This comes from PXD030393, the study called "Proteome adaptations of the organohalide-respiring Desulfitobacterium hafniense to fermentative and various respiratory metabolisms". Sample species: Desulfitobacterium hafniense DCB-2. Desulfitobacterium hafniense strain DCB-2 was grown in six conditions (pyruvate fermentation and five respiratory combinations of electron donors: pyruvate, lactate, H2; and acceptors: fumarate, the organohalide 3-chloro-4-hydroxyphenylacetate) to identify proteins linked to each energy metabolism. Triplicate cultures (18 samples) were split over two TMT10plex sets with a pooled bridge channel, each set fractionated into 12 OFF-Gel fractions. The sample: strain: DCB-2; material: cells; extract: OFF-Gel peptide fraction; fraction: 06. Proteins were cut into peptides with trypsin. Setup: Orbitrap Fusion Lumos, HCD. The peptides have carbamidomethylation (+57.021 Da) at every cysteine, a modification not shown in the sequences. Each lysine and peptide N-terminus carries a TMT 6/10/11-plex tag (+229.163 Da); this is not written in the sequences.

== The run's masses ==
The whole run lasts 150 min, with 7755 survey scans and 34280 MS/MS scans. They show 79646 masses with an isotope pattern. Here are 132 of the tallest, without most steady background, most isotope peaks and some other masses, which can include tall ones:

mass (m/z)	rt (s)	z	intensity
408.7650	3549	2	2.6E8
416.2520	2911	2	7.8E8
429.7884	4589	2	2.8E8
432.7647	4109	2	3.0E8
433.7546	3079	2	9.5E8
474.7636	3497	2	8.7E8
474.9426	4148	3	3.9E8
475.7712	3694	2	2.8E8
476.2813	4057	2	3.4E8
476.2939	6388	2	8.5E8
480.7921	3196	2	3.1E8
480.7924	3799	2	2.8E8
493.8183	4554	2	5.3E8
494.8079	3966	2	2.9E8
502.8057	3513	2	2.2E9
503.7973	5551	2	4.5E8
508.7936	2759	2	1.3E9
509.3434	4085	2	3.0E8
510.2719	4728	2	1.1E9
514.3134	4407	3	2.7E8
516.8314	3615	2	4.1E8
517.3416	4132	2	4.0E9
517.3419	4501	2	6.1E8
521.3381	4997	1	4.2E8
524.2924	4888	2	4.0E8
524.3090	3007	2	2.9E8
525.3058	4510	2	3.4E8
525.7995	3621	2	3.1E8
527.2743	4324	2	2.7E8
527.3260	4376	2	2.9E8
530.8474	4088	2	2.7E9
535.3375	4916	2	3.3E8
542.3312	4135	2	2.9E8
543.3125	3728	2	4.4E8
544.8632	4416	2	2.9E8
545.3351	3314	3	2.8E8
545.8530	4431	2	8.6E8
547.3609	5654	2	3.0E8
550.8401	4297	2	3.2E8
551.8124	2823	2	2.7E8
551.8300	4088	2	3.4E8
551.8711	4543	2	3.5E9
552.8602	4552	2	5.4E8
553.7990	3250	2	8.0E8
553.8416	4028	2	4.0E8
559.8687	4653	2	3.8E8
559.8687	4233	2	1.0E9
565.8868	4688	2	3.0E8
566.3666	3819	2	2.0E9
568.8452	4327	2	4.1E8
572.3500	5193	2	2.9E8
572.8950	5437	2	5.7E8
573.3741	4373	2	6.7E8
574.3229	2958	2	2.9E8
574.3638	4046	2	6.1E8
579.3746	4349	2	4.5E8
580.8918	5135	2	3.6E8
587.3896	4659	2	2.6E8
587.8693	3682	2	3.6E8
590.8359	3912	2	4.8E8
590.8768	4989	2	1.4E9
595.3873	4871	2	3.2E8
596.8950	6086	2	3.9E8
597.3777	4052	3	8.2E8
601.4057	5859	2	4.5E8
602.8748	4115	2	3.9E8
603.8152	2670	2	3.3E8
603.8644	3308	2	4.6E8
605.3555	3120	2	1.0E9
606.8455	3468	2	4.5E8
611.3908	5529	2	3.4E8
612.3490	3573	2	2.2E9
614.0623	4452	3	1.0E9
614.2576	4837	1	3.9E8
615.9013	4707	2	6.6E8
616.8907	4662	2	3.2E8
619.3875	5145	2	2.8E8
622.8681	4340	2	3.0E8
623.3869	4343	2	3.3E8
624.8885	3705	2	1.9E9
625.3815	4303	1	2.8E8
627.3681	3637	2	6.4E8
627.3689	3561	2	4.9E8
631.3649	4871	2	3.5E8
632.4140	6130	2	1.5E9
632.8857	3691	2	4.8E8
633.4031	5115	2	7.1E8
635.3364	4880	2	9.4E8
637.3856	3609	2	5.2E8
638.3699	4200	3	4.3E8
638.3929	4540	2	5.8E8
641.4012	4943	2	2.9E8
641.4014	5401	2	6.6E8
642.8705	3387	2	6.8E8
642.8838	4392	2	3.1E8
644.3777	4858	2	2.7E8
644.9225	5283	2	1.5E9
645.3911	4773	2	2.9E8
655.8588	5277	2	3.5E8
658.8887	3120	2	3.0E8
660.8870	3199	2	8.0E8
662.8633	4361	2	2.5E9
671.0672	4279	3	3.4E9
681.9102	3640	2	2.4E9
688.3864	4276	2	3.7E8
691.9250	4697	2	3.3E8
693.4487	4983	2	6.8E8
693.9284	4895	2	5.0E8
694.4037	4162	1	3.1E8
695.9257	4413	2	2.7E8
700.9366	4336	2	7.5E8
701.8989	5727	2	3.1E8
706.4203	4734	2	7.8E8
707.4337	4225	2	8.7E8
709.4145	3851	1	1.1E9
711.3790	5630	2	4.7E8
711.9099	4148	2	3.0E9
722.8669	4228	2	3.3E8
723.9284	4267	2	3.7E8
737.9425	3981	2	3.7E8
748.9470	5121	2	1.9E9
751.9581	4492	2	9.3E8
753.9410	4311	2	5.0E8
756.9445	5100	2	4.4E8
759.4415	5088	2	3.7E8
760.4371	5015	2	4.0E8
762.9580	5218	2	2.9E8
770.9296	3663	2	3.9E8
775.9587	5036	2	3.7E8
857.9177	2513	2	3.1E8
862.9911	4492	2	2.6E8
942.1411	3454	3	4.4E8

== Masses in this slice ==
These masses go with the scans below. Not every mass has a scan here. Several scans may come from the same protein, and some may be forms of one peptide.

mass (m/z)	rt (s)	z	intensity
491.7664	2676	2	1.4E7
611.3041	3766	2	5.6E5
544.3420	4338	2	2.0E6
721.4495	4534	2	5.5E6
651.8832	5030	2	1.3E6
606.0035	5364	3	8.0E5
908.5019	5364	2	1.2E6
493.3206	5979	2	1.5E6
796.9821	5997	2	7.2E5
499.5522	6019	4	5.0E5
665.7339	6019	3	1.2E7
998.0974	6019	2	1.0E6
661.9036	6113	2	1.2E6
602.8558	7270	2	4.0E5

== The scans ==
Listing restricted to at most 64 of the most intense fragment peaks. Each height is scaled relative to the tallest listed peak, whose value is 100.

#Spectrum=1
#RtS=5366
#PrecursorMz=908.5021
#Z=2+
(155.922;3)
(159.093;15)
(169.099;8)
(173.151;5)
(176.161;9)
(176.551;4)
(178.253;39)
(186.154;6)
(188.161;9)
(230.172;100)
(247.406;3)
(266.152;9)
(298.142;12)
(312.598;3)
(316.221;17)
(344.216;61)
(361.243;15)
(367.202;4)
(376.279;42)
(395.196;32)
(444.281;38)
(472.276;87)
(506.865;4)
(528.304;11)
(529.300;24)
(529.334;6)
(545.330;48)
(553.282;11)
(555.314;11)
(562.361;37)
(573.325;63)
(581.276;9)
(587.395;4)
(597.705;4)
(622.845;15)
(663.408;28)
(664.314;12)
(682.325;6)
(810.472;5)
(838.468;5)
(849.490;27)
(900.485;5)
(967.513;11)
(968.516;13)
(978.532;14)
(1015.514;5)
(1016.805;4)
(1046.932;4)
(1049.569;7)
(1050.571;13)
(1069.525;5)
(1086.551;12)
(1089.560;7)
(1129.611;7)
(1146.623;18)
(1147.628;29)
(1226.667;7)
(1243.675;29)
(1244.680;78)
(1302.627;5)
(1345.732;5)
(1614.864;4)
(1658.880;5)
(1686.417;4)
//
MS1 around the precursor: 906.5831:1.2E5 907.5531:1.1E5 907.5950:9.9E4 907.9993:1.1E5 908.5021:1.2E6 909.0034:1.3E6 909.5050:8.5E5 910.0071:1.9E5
Assignments:
376.279 → y1 +K
562.361 → y2 +W
663.408 → y3 +T
849.490 → y4 +W
978.532 → y5 +E
1049.569 → y6 +A
1146.623 → y7 +P
1243.675 → y8 +P
344.216 → b1 +N
472.276 → b2 +Q
573.325 → b3 +T
838.468 → b6 +PPA
967.513 → b7 +E
555.314 → b3-H2O
316.221 → a1
444.281 → a2
545.330 → a3
810.472 → a6
169.099 → int. PA
266.152 → int. PPA
298.142 → int. PAE
367.202 → int. TPPA
395.196 → int. PPAE
581.276 → int. PPAEW
682.325 → int. PPAEWT
159.093 → W immonium
230.172 → cleaved tag
968.516 → b7 isotope
Top candidate: NQTPPAEWTWK (confidence 0.99)
From: Leucine--tRNA ligase (leuS, B8FUR3)

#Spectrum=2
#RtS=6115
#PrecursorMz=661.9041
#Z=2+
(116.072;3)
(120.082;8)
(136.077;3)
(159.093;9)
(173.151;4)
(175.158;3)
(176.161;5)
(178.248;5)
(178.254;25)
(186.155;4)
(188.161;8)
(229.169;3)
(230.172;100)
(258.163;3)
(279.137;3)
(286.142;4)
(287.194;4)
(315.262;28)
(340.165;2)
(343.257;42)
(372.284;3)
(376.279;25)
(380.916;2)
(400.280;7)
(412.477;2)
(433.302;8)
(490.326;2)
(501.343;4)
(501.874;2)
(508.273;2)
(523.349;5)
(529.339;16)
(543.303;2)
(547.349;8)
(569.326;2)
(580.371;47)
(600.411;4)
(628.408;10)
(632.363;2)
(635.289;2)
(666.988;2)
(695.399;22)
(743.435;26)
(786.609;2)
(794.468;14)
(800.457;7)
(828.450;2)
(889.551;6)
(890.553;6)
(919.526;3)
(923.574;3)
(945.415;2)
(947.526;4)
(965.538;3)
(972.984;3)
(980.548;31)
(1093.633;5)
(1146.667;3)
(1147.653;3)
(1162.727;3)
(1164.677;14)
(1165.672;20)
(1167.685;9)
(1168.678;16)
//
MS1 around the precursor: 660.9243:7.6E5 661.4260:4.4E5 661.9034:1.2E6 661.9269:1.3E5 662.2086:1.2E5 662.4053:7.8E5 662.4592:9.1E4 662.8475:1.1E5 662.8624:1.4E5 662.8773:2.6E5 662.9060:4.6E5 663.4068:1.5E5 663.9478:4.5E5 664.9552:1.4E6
Assignments:
376.279 → y1 +K
523.349 → y2 +F
580.371 → y3 +G
695.399 → y4 +D
794.468 → y5 +V
980.548 → y6 +W
343.257 → b1 +I
529.339 → b2 +W
628.408 → b3 +V
743.435 → b4 +D
800.457 → b5 +G
947.526 → b6 +F
315.262 → a1
501.343 → a2
600.411 → a3
919.526 → a6
120.082 → F immonium
159.093 → W immonium
230.172 → cleaved tag
Top candidate: IWVDGFK (confidence 0.99)
From: ATP-dependent helicase/deoxyribonuclease subunit B (addB, B8FXD8)

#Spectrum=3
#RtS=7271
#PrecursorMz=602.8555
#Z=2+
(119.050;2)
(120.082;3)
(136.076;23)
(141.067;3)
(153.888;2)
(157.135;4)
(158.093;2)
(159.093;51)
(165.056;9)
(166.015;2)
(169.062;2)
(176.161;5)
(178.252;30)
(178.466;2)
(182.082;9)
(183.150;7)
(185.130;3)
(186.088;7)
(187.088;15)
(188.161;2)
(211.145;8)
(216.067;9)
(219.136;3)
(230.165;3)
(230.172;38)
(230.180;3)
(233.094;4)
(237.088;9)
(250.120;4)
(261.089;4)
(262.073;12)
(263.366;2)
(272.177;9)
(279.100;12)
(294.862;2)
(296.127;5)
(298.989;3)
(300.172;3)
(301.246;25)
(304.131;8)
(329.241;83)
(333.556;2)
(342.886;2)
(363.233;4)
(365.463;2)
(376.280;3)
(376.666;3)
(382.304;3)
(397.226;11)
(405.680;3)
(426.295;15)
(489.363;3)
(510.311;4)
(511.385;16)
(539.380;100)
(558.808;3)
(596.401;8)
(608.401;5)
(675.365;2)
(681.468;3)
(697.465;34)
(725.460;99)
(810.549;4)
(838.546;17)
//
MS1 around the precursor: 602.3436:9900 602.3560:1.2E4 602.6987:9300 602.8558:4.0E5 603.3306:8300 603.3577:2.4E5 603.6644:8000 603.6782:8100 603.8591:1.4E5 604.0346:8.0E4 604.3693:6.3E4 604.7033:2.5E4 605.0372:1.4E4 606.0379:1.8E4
Assignments:
182.082 → y1 +Y
296.127 → y2 +N
329.241 → b1 +V
426.295 → b2 +P
539.380 → b3 +I
725.460 → b4 +W
838.546 → b5 +I
279.100 → y2-NH3
301.246 → a1
511.385 → a3
697.465 → a4
810.549 → a5
157.135 → int. IA-CO
158.093 → int. AN-CO
183.150 → int. PI-CO
185.130 → int. IA
186.088 → int. AN
211.145 → int. PI
272.177 → int. IW-CO
300.172 → int. IW
397.226 → int. PIW
510.311 → int. PIWI
136.076 → Y immonium
159.093 → W immonium
230.172 → cleaved tag
Top candidate: VPIWIANY (confidence 0.99)
From: Leucine--tRNA ligase (leuS, B8FUR3)

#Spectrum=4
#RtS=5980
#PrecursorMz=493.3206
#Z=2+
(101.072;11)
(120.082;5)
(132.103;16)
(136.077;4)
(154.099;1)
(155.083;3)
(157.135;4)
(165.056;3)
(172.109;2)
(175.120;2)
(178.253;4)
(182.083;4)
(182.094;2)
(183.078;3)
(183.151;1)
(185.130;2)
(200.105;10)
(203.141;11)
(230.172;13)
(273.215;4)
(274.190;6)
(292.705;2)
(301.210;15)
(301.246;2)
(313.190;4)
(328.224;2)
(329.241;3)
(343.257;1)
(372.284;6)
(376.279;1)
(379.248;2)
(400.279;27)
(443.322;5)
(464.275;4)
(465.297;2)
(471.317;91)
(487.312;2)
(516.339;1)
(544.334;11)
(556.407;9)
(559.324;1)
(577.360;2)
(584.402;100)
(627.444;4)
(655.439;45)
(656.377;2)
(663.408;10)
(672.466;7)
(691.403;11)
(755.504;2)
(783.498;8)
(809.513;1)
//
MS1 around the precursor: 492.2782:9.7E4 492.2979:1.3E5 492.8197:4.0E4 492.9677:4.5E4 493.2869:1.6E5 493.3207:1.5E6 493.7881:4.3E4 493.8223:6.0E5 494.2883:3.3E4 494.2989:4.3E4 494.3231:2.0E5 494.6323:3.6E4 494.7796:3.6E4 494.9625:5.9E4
Assignments:
132.103 → y1 +L
203.141 → y2 +A
301.210 → b1 +A
400.279 → b2 +V
471.317 → b3 +A
584.402 → b4 +L
655.439 → b5 +A
783.498 → b6 +Q
185.130 → y2-H2O
313.190 → y3-H2O
273.215 → a1
372.284 → a2
443.322 → a3
556.407 → a4
627.444 → a5
755.504 → a6
172.109 → int. AQ-CO
200.105 → int. AQ
101.072 → Q immonium
230.172 → cleaved tag
Top candidate: AVALAQAL (confidence 0.99)
From: Hydroxypyruvate isomerase (Dhaf_1174, B8G117)

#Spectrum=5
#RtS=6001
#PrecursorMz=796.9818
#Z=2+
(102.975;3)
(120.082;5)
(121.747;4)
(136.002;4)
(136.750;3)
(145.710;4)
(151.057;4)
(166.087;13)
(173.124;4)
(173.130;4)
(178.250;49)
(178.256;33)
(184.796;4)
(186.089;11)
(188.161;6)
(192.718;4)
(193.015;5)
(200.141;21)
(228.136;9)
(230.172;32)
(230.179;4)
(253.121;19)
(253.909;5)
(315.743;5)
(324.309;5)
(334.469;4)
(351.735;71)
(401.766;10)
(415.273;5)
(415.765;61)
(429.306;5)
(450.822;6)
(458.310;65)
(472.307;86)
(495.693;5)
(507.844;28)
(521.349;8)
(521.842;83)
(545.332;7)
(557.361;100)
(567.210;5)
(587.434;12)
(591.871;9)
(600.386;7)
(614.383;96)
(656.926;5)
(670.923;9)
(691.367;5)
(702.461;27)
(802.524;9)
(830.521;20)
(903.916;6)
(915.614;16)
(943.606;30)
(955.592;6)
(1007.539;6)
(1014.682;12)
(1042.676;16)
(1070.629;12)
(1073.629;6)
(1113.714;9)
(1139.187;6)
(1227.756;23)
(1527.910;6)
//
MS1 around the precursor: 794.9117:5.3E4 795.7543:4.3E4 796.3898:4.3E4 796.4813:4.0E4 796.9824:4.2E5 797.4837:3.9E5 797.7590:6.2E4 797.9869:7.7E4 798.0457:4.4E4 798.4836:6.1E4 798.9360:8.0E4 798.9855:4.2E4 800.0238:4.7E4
Assignments:
166.087 → y1 +F
253.121 → y2 +S
587.434 → b1 +K
702.461 → b2 +D
830.521 → b3 +Q
943.606 → b4 +L
1042.676 → b5 +V
521.842 → b5^2
1113.714 → b6 +A
557.361 → b6^2
1227.756 → b7 +N
614.383 → b7^2
670.923 → b8^2 +L
802.524 → a3
915.614 → a4
1014.682 → a5
186.089 → int. AN
200.141 → int. NL-CO
228.136 → int. NL
120.082 → F immonium
230.172 → cleaved tag
Top candidate: KDQLVANLSF (confidence 0.99)
From: Hydroxypyruvate isomerase (Dhaf_1174, B8G117)

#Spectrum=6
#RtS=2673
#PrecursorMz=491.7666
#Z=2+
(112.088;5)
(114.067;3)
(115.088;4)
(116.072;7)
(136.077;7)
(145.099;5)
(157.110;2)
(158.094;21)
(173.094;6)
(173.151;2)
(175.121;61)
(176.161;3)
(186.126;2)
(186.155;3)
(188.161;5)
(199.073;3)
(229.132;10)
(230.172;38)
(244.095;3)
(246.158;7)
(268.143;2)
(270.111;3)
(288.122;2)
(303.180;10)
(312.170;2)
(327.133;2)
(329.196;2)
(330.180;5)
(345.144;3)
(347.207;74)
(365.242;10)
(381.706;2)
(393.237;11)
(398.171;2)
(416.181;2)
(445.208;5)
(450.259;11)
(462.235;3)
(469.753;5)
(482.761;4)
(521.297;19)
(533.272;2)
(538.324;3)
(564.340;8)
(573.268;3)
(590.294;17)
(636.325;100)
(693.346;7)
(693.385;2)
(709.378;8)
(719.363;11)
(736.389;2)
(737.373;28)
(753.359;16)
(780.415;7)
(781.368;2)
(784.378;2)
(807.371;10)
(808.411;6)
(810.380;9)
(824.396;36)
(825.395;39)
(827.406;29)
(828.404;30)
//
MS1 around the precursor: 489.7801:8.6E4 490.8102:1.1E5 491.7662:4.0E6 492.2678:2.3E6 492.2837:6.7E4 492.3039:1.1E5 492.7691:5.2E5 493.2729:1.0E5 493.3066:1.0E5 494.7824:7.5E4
Assignments:
175.121 → y1 +R
246.158 → y2 +A
347.207 → y3 +T
462.235 → y4 +D
533.272 → y5 +A
590.294 → y6 +G
393.237 → b1 +Y
450.259 → b2 +G
521.297 → b3 +A
636.325 → b4 +D
737.373 → b5 +T
808.411 → b6 +A
157.110 → y1-H2O
158.094 → y1-NH3
229.132 → y2-NH3
329.196 → y3-H2O
330.180 → y3-NH3
445.208 → y4-NH3
573.268 → y6-NH3
719.363 → b5-H2O
365.242 → a1
709.378 → a5
780.415 → a6
482.761 → precursor-H2O^2
145.099 → int. TA-CO
173.094 → int. TA
244.095 → int. GAD
270.111 → int. ADT-H2O
288.122 → int. ADT
345.144 → int. GADT
112.088 → R-NH3 immonium
136.077 → Y immonium
230.172 → cleaved tag
Top candidate: YGADTAR (confidence 0.99)
From: Leucine--tRNA ligase (leuS, B8FUR3)

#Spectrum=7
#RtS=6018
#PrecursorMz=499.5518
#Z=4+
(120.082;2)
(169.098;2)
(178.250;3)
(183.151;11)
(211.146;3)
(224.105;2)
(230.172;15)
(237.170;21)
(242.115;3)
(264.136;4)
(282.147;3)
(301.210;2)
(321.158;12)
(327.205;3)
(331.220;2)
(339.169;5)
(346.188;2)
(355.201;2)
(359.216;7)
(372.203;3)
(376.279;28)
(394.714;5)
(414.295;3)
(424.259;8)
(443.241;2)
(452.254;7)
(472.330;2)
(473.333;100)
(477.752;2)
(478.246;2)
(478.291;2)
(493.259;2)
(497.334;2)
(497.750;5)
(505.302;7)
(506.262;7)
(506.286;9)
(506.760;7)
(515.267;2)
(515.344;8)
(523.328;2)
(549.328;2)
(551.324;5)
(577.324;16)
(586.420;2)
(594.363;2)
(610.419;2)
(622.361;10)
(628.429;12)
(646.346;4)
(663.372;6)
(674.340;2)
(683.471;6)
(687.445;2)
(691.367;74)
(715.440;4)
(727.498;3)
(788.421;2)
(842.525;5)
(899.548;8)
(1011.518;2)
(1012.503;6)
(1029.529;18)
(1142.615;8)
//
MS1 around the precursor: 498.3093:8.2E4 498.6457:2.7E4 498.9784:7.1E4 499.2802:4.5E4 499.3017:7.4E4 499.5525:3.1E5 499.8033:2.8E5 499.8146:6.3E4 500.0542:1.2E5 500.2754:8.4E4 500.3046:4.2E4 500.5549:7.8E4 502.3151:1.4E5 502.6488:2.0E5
Assignments:
376.279 → y1 +K
473.333 → y2 +P
237.170 → y2^2
586.420 → y3 +L
683.471 → y4 +P
359.216 → b1 +E
506.286 → b2 +F
577.324 → b3 +A
691.367 → b4 +N
788.421 → b5 +P
1029.529 → b8 +PSG
1142.615 → b9 +L
674.340 → b4-NH3
1011.518 → b8-H2O
1012.503 → b8-NH3
331.220 → a1
478.291 → a2
549.328 → a3
663.372 → a4
169.098 → int. AP
183.151 → int. PL-CO
211.146 → int. PL
224.105 → int. PSG-H2O
242.115 → int. PSG
264.136 → int. PPS-H2O
282.147 → int. PPS
339.169 → int. PPSG
355.201 → int. PSGL
452.254 → int. PPSGL
551.324 → int. PPSGLV
120.082 → F immonium
230.172 → cleaved tag
Top candidate: EFANPPSGLVAPLPK (confidence 0.99)
From: Spore germination protein-like protein (Dhaf_4218, B8FTY3)

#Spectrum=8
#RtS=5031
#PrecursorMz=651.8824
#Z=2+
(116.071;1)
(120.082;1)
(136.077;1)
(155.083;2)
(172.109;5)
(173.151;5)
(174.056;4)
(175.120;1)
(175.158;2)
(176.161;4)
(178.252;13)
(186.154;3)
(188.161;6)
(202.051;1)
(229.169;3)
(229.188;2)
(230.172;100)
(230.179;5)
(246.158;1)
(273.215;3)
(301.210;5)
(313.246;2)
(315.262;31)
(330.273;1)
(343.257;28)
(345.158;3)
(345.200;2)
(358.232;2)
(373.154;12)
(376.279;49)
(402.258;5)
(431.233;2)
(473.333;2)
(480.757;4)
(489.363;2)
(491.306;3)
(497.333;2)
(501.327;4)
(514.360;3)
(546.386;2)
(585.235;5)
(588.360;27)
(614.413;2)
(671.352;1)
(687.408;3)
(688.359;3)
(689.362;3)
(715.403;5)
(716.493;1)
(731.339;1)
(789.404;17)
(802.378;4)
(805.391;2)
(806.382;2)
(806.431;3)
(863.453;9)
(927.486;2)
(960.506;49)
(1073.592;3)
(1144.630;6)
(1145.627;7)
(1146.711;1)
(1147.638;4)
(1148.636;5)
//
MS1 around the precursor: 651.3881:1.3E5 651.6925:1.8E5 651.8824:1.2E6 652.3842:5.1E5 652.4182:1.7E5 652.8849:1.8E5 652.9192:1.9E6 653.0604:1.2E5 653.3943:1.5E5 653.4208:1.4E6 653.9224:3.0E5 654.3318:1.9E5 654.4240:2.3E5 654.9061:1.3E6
Assignments:
376.279 → y1 +K
491.306 → y2 +D
588.360 → y3 +P
806.431 → y4 +W(diox)
863.453 → y5 +G
960.506 → y6 +P
480.757 → y6^2
343.257 → b1 +L
497.333 → b3 +PG
715.403 → b4 +W(diox)
927.486 → b6 +PD
789.404 → y4-NH3
315.262 → a1
687.408 → a4
155.083 → int. PG
373.154 → int. PGW(diox)
585.235 → int. PGW(diox)PD
230.172 → cleaved tag
Top candidate: LPGW(diox)PDK (confidence 0.90)
From: Leucine--tRNA ligase (leuS, B8FUR3)

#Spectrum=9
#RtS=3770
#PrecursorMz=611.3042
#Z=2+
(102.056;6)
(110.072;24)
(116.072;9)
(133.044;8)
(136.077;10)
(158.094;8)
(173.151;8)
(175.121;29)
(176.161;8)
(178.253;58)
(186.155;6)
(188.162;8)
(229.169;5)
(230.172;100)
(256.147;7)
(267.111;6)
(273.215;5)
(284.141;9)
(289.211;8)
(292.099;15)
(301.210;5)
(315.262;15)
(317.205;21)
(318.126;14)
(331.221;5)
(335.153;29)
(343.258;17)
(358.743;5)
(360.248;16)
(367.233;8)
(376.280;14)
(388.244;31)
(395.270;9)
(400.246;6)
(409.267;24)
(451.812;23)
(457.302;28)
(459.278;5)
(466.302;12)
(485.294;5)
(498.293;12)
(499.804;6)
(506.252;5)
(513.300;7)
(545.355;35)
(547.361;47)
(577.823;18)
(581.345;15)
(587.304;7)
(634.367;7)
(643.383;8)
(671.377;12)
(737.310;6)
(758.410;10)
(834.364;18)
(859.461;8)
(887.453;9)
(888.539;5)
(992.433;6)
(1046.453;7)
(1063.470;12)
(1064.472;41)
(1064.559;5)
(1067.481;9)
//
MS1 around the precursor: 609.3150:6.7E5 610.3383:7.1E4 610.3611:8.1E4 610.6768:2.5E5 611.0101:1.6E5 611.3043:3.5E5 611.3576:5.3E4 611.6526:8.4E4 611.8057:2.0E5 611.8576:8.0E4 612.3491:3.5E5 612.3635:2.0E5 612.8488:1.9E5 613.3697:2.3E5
Assignments:
175.121 → y1 +R
335.153 → y2 +C
737.310 → y5 +WSE
834.364 → y6 +P
317.205 → b1 +S
388.244 → b2 +A
485.294 → b3 +P
671.377 → b4 +W
758.410 → b5 +S
887.453 → b6 +E
158.094 → y1-NH3
318.126 → y2-NH3
267.111 → y4-H2O^2
289.211 → a1
360.248 → a2
457.302 → a3
643.383 → a4
859.461 → a6
102.056 → E immonium
133.044 → C(cam) immonium
230.172 → cleaved tag
Top candidate: SAPWSECR (confidence 0.99)
From: Extracellular solute-binding protein family 5 (Dhaf_2550, B8FV68)

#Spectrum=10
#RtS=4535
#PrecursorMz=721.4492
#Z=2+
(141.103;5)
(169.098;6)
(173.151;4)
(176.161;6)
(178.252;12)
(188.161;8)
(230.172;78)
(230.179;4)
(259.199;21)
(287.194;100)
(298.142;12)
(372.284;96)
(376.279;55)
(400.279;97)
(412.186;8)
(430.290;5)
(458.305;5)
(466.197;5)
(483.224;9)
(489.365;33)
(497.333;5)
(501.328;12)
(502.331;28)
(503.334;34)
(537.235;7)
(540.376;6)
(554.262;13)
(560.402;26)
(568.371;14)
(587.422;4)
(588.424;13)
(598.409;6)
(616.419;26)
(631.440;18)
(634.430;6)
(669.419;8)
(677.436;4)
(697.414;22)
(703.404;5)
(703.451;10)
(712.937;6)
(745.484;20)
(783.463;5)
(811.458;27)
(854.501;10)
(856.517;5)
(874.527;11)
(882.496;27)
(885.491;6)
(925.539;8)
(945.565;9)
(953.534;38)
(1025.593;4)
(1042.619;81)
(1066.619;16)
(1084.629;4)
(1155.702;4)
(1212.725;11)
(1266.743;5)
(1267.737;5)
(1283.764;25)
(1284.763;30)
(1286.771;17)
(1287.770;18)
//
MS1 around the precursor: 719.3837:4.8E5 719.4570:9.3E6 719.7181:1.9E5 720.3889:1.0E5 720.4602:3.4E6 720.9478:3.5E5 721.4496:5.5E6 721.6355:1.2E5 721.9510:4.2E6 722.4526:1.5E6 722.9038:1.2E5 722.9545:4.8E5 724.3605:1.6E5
Assignments:
376.279 → y1 +K
489.365 → y2 +I
560.402 → y3 +A
631.440 → y4 +A
745.484 → y5 +N
874.527 → y6 +E
945.565 → y7 +A
1042.619 → y8 +P
1155.702 → y9 +L
287.194 → b1 +G
400.279 → b2 +L
497.333 → b3 +P
568.371 → b4 +A
697.414 → b5 +E
811.458 → b6 +N
882.496 → b7 +A
953.534 → b8 +A
1066.619 → b9 +I
856.517 → y6-H2O
1025.593 → y8-NH3
259.199 → a1
372.284 → a2
540.376 → a4
669.419 → a5
783.463 → a6
854.501 → a7
925.539 → a8
712.937 → precursor-NH3^2
141.103 → int. PA-CO
169.098 → int. PA
298.142 → int. PAE
412.186 → int. PAEN
483.224 → int. PAENA
554.262 → int. PAENAA
230.172 → cleaved tag
Top candidate: GLPAENAAIK (confidence 0.99)
From: Leucine--tRNA ligase (leuS, B8FUR3)

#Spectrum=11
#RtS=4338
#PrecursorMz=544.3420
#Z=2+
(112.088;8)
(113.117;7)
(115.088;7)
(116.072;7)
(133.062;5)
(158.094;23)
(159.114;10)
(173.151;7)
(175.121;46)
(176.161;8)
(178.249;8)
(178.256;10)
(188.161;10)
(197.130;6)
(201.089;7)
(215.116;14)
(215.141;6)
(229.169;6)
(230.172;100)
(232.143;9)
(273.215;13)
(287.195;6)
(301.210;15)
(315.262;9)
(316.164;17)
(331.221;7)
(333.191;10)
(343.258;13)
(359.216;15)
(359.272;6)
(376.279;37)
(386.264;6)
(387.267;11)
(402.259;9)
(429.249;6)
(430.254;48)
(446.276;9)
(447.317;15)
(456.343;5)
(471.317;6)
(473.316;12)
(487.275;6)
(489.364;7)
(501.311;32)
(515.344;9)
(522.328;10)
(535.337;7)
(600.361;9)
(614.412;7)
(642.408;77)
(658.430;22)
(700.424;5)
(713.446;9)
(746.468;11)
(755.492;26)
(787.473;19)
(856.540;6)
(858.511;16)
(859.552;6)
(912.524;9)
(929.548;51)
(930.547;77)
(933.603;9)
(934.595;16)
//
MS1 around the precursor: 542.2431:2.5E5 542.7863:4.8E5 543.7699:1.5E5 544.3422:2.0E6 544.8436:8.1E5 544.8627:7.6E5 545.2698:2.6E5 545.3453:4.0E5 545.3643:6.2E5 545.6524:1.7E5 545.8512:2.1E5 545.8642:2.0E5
Assignments:
175.121 → y1 +R
232.143 → y2 +G
333.191 → y3 +T
446.276 → y4 +I
658.430 → y6 +IV
787.473 → y7 +E
301.210 → b1 +A
430.254 → b2 +E
642.408 → b4 +IV
755.492 → b5 +I
856.540 → b6 +T
158.094 → y1-NH3
215.116 → y2-NH3
316.164 → y3-NH3
429.249 → y4-NH3
273.215 → a1
402.259 → a2
515.344 → a3
614.412 → a4
535.337 → precursor-H2O^2
112.088 → R-NH3 immonium
230.172 → cleaved tag
Top candidate: AEIVITGR (confidence 0.90)
From: Extracellular solute-binding protein family 5 (Dhaf_2550, B8FV68)

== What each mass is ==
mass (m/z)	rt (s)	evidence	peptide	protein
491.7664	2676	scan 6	YGADTAR	leuS
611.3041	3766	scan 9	SAPWSECR	Extracellular solute-binding protein family 5 (B8FV68)
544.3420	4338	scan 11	AEIVITGR	Extracellular solute-binding protein family 5 (B8FV68)
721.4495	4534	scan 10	GLPAENAAIK	leuS
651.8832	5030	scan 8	LPGW(diox)PDK	leuS
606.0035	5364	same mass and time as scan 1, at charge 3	NQTPPAEWTWK	leuS
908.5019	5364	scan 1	NQTPPAEWTWK	leuS
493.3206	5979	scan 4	AVALAQAL	Hydroxypyruvate isomerase (B8G117)
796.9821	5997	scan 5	KDQLVANLSF	Hydroxypyruvate isomerase (B8G117)
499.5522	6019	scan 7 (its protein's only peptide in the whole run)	EFANPPSGLVAPLPK	Spore germination protein-like protein (B8FTY3) (rests on one peptide)
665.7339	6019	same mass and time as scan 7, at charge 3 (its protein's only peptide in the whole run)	EFANPPSGLVAPLPK	Spore germination protein-like protein (B8FTY3) (rests on one peptide)
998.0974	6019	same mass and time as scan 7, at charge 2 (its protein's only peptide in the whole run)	EFANPPSGLVAPLPK	Spore germination protein-like protein (B8FTY3) (rests on one peptide)
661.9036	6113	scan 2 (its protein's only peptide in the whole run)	IWVDGFK	addB (rests on one peptide)
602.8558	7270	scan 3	VPIWIANY	leuS

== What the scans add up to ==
- Scans 1, 3, 6, 8 and 10: 5 peptides of Leucine--tRNA ligase (leuS, B8FUR3). These scans cover residues 83-103, 209-215, 321-328 and 601-607 of its 827 residues.
- Scans 4 and 5: 2 peptides of Hydroxypyruvate isomerase (Dhaf_1174, B8G117). These scans cover residues 5-14 and 94-101 of its 262 residues.
- Scans 9 and 11: 2 peptides of Extracellular solute-binding protein family 5 (Dhaf_2550, B8FV68). These scans cover residues 362-369 and 397-404 of its 523 residues.